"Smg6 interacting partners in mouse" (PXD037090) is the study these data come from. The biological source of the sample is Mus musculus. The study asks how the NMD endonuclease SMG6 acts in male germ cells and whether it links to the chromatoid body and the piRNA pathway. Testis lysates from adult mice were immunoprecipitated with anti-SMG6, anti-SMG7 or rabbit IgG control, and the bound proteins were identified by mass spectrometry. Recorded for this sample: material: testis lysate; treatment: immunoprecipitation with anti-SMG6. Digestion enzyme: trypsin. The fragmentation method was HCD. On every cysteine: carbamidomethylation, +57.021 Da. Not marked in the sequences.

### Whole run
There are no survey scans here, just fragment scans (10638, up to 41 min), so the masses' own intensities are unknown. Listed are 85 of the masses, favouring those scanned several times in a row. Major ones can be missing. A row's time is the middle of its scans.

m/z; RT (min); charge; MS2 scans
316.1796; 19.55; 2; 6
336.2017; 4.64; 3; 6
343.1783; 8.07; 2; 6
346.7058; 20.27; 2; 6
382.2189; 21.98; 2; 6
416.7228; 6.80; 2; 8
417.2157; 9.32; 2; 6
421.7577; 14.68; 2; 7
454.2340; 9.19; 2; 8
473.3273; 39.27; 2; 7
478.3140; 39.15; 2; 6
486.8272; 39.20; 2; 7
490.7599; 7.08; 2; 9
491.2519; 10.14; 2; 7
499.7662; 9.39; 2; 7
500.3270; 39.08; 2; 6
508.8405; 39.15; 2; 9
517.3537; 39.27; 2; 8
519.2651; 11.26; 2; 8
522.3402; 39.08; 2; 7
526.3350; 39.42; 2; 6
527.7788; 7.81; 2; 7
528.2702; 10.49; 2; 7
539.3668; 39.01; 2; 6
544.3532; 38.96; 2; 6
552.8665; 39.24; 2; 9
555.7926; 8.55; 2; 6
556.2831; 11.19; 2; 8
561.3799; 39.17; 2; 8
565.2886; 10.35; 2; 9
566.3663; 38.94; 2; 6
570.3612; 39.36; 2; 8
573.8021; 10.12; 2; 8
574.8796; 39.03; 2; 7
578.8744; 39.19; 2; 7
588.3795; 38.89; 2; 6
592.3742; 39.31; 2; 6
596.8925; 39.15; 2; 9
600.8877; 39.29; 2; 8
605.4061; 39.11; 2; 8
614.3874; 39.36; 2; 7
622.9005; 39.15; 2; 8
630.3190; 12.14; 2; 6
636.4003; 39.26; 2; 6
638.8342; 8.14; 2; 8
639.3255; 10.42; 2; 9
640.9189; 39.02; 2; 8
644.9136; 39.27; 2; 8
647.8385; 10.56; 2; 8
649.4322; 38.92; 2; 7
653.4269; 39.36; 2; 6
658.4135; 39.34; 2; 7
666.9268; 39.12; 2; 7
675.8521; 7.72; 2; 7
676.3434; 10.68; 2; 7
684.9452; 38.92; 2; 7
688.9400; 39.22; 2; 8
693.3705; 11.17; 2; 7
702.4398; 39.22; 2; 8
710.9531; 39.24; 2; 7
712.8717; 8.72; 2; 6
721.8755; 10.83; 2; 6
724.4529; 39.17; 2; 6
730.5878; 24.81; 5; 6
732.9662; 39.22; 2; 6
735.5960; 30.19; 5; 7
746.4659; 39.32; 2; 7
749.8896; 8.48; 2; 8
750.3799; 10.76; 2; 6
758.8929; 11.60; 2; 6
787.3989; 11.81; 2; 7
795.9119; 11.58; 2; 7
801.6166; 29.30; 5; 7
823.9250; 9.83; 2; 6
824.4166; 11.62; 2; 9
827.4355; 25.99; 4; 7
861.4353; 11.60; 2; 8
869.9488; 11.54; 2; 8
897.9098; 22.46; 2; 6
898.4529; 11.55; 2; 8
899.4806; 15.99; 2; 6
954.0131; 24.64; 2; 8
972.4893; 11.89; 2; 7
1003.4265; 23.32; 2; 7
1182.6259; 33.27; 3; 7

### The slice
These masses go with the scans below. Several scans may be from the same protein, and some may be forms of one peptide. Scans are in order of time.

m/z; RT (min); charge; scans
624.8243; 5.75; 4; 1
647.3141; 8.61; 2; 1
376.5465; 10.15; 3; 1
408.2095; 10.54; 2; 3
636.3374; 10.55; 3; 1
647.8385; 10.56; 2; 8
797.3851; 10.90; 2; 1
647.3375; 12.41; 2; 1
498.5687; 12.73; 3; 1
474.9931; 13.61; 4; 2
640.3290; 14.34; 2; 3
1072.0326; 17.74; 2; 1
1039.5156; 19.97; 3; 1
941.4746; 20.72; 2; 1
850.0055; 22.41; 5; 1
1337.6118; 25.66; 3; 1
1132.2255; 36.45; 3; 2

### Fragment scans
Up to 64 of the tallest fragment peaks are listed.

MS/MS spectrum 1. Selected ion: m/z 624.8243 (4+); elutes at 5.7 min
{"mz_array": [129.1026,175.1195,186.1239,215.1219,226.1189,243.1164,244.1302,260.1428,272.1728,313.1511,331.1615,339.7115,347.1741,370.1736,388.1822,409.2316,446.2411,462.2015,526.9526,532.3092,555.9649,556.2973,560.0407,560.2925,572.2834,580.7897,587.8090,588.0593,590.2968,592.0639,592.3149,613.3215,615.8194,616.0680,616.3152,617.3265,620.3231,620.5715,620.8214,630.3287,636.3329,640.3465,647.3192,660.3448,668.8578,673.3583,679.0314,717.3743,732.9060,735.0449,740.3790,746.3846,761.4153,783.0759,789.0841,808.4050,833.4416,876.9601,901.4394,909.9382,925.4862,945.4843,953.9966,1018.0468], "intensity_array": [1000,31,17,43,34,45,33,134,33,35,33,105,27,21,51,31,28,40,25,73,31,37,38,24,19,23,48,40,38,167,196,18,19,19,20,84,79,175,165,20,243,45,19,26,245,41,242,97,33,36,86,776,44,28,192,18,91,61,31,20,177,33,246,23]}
Fragment annotation: no ion series assigned
Putative peptide: no reliable match

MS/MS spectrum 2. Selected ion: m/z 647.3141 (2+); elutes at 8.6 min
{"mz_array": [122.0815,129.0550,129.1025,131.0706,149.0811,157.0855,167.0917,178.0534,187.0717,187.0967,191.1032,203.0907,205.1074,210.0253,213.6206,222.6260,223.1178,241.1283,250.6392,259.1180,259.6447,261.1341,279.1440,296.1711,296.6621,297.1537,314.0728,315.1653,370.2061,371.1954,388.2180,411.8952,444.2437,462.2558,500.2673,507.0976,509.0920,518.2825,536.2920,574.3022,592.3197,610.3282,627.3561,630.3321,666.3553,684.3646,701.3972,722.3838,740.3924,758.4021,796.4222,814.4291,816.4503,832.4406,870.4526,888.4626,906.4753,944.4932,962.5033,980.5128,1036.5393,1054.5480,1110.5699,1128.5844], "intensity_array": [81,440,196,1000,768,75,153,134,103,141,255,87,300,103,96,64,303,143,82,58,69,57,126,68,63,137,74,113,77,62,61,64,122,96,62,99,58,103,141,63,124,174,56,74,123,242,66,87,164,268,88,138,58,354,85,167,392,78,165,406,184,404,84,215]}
Fragment annotation: no ion series assigned
Putative peptide: unidentified

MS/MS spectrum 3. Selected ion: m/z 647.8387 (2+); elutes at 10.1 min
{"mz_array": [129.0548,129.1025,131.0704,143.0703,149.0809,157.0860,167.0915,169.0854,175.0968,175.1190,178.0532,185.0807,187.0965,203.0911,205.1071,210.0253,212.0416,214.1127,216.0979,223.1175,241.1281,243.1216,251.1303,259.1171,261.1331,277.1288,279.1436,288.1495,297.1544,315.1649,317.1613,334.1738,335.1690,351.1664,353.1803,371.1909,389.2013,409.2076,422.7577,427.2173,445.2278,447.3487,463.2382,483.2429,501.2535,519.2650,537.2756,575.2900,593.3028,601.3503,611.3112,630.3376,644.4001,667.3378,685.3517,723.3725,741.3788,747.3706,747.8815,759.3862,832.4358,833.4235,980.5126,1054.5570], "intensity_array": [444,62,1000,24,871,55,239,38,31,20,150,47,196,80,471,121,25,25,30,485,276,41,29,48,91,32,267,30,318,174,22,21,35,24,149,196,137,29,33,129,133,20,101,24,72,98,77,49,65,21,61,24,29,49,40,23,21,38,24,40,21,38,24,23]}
Fragment annotation: no ion series assigned
Putative peptide: unassigned

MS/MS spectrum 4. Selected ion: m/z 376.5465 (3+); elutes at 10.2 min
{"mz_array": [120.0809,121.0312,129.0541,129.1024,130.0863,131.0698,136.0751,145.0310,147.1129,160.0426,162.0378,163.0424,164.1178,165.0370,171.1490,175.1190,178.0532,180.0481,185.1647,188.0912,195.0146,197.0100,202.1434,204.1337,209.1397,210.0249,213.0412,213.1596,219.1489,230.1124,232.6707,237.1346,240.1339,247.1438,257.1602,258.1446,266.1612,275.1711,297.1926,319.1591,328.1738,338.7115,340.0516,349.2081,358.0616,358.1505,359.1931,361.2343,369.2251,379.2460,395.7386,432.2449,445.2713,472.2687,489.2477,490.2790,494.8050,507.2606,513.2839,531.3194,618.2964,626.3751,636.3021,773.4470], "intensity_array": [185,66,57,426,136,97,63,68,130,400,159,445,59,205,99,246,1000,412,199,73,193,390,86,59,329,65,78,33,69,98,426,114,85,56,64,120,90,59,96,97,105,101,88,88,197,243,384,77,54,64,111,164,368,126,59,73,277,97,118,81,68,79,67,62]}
Fragment annotation: y1 +K at 147.1129, y2 +Q at 275.1711, y4 +MT at 507.2606, y5 +E at 636.3021, b2 +HK at 266.1612, b3 +L at 379.2460, y1-H2O at 129.1024, y1-NH3 at 130.0863, y2-H2O at 257.1602, y2-NH3 at 258.1446, y3-NH3 at 359.1931, y4-H2O at 489.2477, y5-H2O at 618.2964, b3-H2O at 361.2343
Putative peptide: HKLLEMTQK - 0.90
From: Transport and Golgi organization protein 1 homolog (Mia3, Q8BI84)

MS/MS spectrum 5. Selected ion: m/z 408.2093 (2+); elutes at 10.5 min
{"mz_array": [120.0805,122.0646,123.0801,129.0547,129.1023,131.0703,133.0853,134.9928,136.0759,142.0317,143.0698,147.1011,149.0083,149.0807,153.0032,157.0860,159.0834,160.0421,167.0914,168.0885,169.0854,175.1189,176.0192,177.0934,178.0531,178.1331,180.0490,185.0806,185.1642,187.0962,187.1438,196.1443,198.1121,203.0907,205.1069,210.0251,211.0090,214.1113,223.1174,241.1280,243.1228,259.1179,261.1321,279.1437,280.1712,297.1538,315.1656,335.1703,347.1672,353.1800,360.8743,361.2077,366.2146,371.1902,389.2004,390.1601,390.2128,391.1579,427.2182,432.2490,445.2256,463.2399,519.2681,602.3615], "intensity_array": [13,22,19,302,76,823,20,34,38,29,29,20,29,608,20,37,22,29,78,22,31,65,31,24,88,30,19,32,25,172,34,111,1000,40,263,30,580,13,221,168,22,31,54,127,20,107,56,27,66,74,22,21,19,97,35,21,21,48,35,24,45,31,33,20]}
Fragment annotation: no ion series assigned
Putative peptide: unknown

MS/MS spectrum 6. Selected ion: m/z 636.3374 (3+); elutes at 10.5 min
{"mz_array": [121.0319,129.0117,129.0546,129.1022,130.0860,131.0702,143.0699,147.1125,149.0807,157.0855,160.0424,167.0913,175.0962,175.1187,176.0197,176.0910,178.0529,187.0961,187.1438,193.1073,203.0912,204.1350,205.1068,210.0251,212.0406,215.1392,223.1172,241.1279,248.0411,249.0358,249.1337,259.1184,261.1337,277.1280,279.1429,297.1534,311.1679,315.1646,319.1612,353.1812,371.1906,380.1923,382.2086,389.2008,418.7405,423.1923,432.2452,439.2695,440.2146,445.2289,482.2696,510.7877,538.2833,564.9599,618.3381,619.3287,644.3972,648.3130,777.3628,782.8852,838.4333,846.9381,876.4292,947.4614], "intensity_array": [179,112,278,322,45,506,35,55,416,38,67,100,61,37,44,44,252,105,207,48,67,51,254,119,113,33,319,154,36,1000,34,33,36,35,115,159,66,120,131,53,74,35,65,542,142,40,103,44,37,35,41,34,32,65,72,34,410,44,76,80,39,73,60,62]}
Fragment annotation: no ion series assigned
Putative peptide: no peptide assigned

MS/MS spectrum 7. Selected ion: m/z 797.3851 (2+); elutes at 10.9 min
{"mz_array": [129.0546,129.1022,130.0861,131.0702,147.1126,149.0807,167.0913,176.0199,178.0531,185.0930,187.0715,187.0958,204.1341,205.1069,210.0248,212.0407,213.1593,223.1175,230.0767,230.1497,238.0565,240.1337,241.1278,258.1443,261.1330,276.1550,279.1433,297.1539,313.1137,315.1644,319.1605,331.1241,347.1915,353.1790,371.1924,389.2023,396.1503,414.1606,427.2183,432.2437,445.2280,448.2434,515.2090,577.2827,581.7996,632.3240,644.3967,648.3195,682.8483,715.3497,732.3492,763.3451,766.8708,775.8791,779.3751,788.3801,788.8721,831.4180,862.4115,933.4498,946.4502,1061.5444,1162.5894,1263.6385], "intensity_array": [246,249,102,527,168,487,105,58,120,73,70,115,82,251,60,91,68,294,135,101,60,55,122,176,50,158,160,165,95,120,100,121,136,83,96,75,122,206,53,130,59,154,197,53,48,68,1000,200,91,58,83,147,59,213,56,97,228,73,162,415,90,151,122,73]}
Fragment annotation: y1 +K at 147.1126, y2 +E at 276.1550, y3 +A at 347.1915, y4 +T at 448.2434, y5 +E at 577.2827, y6 +A at 648.3195, y7 +D at 763.3451, y8 +V at 862.4115, y9 +A at 933.4498, y10 +K at 1061.5444, y11 +T at 1162.5894, y11++ at 581.7996, y12 +T at 1263.6385, y12++ at 632.3240, y13++ +T at 682.8483, b2 +(+43.01)-GE at 230.0767, b3 +T at 331.1241, b7 at 732.3492, b8 +V at 831.4180, b9 +D at 946.4502, y1-H2O at 129.1022, y1-NH3 at 130.0861, y2-H2O at 258.1443, b3-H2O at 313.1137, b4-H2O at 414.1606, b5-H2O at 515.2090, parent-H2O++ at 788.3801, parent-NH3++ at 788.8721, int TTTK at 432.2437
Putative peptide: (+43.01)-GETTTKAVDAETAEK - 0.85
From: Immunoglobulin G-binding protein G (spg, P06654, Streptococcus sp.), a common contaminant

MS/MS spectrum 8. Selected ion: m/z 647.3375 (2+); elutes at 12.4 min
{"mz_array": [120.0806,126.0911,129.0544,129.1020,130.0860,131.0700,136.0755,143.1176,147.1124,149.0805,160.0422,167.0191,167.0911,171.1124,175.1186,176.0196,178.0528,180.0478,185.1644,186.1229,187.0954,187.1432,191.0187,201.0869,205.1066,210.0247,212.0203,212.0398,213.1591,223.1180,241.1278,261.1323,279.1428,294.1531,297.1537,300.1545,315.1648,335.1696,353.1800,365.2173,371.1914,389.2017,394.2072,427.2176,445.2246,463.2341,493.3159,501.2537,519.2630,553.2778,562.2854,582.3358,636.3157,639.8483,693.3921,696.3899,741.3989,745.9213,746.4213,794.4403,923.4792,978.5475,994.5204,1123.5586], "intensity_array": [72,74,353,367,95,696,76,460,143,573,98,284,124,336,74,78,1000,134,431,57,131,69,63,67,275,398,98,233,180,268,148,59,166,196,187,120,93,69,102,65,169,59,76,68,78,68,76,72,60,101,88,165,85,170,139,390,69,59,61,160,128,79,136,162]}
Fragment annotation: no ion series assigned
Putative peptide: unassigned

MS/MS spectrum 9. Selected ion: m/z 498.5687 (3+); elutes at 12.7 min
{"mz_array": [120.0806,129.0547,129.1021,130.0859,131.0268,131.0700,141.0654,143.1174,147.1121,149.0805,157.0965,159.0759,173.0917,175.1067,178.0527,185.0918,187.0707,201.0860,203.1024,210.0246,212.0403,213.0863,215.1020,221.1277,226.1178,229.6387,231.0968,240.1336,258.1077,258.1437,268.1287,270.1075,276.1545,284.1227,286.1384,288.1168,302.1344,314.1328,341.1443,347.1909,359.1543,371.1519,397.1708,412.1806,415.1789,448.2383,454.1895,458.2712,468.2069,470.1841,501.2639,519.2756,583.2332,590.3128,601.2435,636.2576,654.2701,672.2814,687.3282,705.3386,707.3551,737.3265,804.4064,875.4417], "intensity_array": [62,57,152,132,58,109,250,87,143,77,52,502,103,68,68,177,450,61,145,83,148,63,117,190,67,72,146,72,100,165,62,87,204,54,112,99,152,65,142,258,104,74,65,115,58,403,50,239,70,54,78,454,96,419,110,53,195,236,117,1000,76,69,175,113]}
Fragment annotation: y1 +K at 147.1121, y2 +E at 276.1545, y3 +A at 347.1909, y4 +T at 448.2383, y5 +A at 519.2756, y6 +A at 590.3128, y7 +D at 705.3386, y8 +V at 804.4064, y9 +A at 875.4417, b2 +GE at 187.0707, b3 +T at 288.1168, y1-H2O at 129.1021, y1-NH3 at 130.0859, y2-H2O at 258.1437, y5-H2O at 501.2639, y7-H2O at 687.3282, b3-H2O at 270.1075, b4-H2O at 371.1519, b6-H2O at 601.2435, b7-H2O at 672.2814, a2 at 159.0759, int AT at 173.0917, int TT-CO at 175.1067, int TT-H2O at 185.0918, int EA at 201.0860, int TT at 203.1024, int ET-H2O at 213.0863, int VD at 215.1020, int ET at 231.0968, int DAA at 258.1077, int TEA-H2O at 284.1227, int AVD at 286.1384, int TEA at 302.1344, int DAAT at 359.1543, int EAVD at 415.1789
Putative peptide: GETTTEAVDAATAEK - 0.99
From: Immunoglobulin G-binding protein G (spg, P06654, Streptococcus sp.), a common contaminant

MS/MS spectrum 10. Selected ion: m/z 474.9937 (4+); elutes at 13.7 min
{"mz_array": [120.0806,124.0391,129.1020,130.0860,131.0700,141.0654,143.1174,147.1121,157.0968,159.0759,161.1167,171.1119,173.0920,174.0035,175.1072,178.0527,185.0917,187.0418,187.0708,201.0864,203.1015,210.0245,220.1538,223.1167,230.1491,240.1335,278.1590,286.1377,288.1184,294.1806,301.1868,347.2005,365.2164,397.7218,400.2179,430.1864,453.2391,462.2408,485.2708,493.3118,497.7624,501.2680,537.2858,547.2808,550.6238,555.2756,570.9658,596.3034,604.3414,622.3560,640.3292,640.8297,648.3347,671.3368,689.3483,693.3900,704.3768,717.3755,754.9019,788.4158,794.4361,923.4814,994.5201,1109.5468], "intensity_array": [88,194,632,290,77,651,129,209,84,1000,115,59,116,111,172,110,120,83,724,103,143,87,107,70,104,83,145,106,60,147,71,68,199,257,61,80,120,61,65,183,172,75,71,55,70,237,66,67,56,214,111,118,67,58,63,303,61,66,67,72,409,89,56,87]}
Fragment annotation: y1 +K at 147.1121, y2 +F at 294.1806, y3 +A at 365.2164, y4 +K at 493.3118, y5 +E at 622.3560, y6 +A at 693.3900, y6++ at 347.2005, y7 +T at 794.4361, y7++ at 397.7218, y8 +E at 923.4814, y8++ at 462.2408, y9 +A at 994.5201, y9++ at 497.7624, y10 +D at 1109.5468, y10++ at 555.2756, y12++ +AV at 640.3292, y13++ +K at 704.3768, y14++ +T at 754.9019, y15+++ +T at 537.2858, y16+++ +T at 570.9658, b2 +GE at 187.0708, b3 +T at 288.1184, b7 at 689.3483, b8 +V at 788.4158, y1-H2O at 129.1020, y1-NH3 at 130.0860, y5-H2O at 604.3414, y8-H2O++ at 453.2391, y11-NH3++ at 596.3034, b7-H2O at 671.3368, a2 at 159.0759, int AV-CO at 143.1174, int AV at 171.1119, int TA at 173.0920, int TT-CO at 175.1072, int TT-H2O at 185.0917, int AE at 201.0864, int TT at 203.1015, int TK at 230.1491, int AVD at 286.1377, int TKA at 301.1868, int AEKA at 400.2179, F immonium at 120.0806, y12++ 13C at 640.8297
Putative peptide: GETTTKAVDAETAEKAFK - 0.99
From: Immunoglobulin G-binding protein G (spg, P06654, Streptococcus sp.), a common contaminant

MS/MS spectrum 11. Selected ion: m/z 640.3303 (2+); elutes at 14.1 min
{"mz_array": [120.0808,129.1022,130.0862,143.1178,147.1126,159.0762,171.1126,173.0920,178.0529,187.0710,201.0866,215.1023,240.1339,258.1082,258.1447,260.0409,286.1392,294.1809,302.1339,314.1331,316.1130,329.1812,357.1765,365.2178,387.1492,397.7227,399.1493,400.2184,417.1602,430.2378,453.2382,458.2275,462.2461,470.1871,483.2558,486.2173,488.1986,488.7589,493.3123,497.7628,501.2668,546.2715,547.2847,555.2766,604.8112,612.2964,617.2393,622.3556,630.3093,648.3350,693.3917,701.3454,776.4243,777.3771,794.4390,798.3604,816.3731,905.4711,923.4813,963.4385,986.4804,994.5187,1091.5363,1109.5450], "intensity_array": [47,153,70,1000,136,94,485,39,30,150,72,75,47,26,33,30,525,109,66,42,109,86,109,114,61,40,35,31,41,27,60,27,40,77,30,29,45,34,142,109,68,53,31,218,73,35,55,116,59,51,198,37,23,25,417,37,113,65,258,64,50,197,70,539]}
Relative to scan 10, the neutral mass is about 617.30 Da lighter. The peaks in common include scan 10's y7, y7++, y8, y8++, y9, y9++, y10 and y10++. Moved by the same mass: scan 10's b8 to 171.1126 (b2 here).
Fragment annotation: y1 +K at 147.1126, y2 +F at 294.1809, y3 +A at 365.2178, y4 +K at 493.3123, y5 +E at 622.3556, y6 +A at 693.3917, y7 +T at 794.4390, y7++ at 397.7227, y8 +E at 923.4813, y8++ at 462.2461, y9 +A at 994.5187, y9++ at 497.7628, y10 +D at 1109.5450, y10++ at 555.2766, y11++ +V at 604.8112, b2 +AV at 171.1126, b3 +D at 286.1392, b4 +A at 357.1765, b5 +E at 486.2173, b9++ at 458.2275, b10 +A at 986.4804, y1-H2O at 129.1022, y1-NH3 at 130.0862, y7-H2O at 776.4243, y8-H2O at 905.4711, y8-H2O++ at 453.2382, y9-H2O++ at 488.7589, y10-H2O at 1091.5363, y10-H2O++ at 546.2715, a2 at 143.1178, a3 at 258.1447, a4 at 329.1812, int DA-CO at 159.0762, int TA at 173.0920, int DA at 187.0710, int AE at 201.0866, int VD at 215.1023, int AET at 302.1339, int DAE at 316.1130, int AEKA at 400.2184, int DAET at 417.1602, F immonium at 120.0808
Putative peptide: AVDAETAEKAFK - 0.99
From: Immunoglobulin G-binding protein G (spg, P06654, Streptococcus sp.), a common contaminant

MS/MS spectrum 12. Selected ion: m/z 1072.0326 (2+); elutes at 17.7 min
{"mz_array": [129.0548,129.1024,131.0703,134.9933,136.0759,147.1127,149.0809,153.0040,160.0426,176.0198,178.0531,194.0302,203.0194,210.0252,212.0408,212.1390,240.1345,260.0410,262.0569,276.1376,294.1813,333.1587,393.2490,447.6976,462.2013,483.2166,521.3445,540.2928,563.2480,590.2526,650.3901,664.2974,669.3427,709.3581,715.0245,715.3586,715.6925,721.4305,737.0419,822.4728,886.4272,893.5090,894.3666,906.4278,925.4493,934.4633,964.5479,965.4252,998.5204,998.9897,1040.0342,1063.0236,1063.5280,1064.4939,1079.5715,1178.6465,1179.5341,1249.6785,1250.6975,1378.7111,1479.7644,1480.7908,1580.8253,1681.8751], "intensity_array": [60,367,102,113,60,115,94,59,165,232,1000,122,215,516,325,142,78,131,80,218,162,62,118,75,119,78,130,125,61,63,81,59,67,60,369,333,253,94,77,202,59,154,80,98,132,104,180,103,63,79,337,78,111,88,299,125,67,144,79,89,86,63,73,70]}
Fragment annotation: no ion series assigned
Putative peptide: no peptide assigned

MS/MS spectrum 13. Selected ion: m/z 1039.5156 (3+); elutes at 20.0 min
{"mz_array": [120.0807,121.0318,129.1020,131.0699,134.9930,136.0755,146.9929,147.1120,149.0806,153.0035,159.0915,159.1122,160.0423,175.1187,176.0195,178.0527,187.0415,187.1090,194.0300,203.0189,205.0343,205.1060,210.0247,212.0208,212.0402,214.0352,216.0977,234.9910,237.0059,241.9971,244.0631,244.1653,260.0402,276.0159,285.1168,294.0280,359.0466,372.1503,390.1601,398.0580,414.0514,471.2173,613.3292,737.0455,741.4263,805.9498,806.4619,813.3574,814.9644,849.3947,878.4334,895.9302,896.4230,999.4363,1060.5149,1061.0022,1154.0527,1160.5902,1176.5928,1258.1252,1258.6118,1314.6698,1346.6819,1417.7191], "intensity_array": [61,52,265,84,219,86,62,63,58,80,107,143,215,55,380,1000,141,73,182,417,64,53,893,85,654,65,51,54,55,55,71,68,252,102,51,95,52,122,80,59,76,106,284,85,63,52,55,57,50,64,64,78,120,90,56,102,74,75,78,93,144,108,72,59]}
Fragment annotation: y1 +K at 147.1120, y2 +P at 244.1653, y6 at 613.3292, y7 +K at 741.4263, y10 +YQQ at 1160.5902, y11 +W at 1346.6819, y12 +A at 1417.7191, y20++ at 1176.5928, y21++ +Y at 1258.1252, y22++ +L at 1314.6698, b4 at 390.1601, b18++ at 1060.5149, y1-H2O at 129.1020, y15-NH3++ at 895.9302, b3-H2O at 285.1168, b4-H2O at 372.1503, b5-H2O at 471.2173, Y immonium at 136.0755, W immonium at 159.0915
Putative peptide: SSQSVLYSSNQKNYLAWYQQKPGQSPK - 0.90
From: Vk protein (Vk, A0N262)

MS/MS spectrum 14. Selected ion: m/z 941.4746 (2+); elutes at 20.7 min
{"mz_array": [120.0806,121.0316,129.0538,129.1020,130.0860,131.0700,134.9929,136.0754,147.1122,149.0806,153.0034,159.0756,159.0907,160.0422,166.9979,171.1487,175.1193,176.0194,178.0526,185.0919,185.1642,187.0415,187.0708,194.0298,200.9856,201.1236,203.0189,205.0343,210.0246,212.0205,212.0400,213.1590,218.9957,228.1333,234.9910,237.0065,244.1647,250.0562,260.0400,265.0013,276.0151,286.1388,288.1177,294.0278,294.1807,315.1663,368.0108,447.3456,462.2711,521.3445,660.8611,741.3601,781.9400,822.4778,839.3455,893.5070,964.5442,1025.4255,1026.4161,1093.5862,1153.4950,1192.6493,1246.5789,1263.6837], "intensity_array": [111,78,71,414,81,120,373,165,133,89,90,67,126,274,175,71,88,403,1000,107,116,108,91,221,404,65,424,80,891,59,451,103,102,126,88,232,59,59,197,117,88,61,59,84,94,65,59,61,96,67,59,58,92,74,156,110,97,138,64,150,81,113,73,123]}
Fragment annotation: no ion series assigned
Putative peptide: unidentified

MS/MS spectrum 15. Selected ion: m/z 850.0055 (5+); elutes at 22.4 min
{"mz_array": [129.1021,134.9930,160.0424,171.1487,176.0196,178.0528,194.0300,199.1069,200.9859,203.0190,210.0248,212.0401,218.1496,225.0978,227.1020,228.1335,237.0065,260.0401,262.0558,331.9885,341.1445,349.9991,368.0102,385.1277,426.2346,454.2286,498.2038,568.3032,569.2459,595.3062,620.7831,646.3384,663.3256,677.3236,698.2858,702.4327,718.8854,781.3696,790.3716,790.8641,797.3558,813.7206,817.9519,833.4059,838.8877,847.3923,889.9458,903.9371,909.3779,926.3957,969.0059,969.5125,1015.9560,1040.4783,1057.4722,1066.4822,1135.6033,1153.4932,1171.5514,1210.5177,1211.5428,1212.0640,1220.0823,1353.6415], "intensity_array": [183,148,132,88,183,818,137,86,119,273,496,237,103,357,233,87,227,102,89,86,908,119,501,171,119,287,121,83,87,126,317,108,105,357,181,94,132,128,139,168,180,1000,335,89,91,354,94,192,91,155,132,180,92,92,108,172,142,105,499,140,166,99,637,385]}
Fragment annotation: no ion series assigned
Putative peptide: no confident match

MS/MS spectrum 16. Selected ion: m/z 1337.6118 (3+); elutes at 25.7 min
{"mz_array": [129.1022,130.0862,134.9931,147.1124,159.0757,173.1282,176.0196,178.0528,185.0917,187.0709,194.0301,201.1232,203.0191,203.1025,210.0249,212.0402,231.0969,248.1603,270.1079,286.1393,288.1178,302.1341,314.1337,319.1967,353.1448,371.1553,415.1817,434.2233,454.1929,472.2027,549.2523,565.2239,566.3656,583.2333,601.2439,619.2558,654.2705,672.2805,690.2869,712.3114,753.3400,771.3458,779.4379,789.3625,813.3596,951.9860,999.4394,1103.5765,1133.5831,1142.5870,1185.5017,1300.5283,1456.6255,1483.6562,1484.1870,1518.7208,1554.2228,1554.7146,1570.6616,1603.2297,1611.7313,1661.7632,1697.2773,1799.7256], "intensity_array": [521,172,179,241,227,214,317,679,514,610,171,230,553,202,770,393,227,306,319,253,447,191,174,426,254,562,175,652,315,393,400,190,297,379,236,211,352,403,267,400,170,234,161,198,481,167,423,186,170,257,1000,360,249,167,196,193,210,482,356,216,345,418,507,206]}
Compared with scan 9, the neutral mass is about 2517.13 Da heavier. The peaks in common include that scan's b2, b3 and y1.
Fragment annotation: y1 +K at 147.1124, y2 +T at 248.1603, y3 +A at 319.1967, y4 +D at 434.2233, y5 +D at 549.2523, y6 +Y at 712.3114, y7 +T at 813.3596, y8 +W at 999.4394, y10 +GE at 1185.5017, y11 +D at 1300.5283, y13 +GV at 1456.6255, y14 +N at 1570.6616, y16 +ND at 1799.7256, y28++ at 1554.2228, y29++ +D at 1611.7313, b2 +GE at 187.0709, b3 +T at 288.1178, b6 +TTE at 619.2558, b7 +A at 690.2869, b8 +V at 789.3625, y1-H2O at 129.1022, y1-NH3 at 130.0862, b3-H2O at 270.1079, b4-H2O at 371.1553, b5-H2O at 472.2027, b6-H2O at 601.2439, b7-H2O at 672.2805, b8-H2O at 771.3458, a2 at 159.0757, int TT-H2O at 185.0917, int TT at 203.1025, int ET at 231.0969, int AVD at 286.1393, int TEA at 302.1341, int EAVD at 415.1817, y28++ 13C at 1554.7146
Putative peptide: GETTTEAVDAATAEKVFKQYANDNGVDGEWTYDDATK - 0.99
From: Immunoglobulin G-binding protein G (spg, P06654, Streptococcus sp.), a common contaminant

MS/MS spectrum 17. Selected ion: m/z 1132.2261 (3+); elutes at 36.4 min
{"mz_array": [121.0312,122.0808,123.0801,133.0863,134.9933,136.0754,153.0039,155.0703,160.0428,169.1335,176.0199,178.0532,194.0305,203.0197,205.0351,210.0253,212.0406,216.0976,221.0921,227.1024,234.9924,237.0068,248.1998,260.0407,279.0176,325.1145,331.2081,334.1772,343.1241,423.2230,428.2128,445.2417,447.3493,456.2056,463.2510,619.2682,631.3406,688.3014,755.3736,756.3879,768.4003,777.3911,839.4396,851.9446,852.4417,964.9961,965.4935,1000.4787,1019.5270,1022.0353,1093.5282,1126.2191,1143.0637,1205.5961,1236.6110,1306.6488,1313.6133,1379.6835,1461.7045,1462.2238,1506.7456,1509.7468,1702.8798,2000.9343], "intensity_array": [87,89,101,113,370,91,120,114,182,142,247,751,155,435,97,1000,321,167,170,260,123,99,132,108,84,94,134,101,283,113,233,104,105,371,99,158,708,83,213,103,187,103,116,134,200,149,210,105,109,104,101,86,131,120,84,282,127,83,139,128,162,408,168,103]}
Fragment annotation: no ion series assigned
Putative peptide: no peptide assigned
A peptide near this m/z would explain some peaks: QSSGLYSLSSVVSVTSSSQPVTCNVAHPATNTK, 3+, precursor 1131.89. Ions: b2 at 216.0976, y4 at 463.2510, y6 at 631.3406, y7 at 768.4003, y8 at 839.4396, y14 at 1509.7468

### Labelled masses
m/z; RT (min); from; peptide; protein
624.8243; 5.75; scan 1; unassigned; -
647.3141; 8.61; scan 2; unassigned; -
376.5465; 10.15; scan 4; HKLLEMTQK; Mia3
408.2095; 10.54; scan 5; unassigned; -
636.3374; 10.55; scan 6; unassigned; -
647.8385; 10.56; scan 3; unassigned; -
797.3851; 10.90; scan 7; (+43.01)-GETTTKAVDAETAEK; spg of Streptococcus sp., a contaminant
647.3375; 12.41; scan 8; unassigned; -
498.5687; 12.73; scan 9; GETTTEAVDAATAEK; spg of Streptococcus sp., a contaminant
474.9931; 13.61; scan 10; GETTTKAVDAETAEKAFK; spg of Streptococcus sp., a contaminant
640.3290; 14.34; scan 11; AVDAETAEKAFK; spg of Streptococcus sp., a contaminant
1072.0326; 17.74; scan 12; unassigned; -
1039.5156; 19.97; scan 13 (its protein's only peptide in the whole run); SSQSVLYSSNQKNYLAWYQQKPGQSPK; Vk protein (A0N262) (rests on one peptide)
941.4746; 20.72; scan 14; unassigned; -
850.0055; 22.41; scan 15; unassigned; -
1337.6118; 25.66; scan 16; GETTTEAVDAATAEKVFKQYANDNGVDGEWTYDDATK; spg of Streptococcus sp., a contaminant
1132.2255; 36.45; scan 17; unassigned; -

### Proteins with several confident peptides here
- Scans 7, 9, 10, 11 and 16: 5 peptides of Immunoglobulin G-binding protein G (spg, P06654, Streptococcus sp.), a common contaminant. These scans cover residues 240-276 and 310-327 of its 448 residues.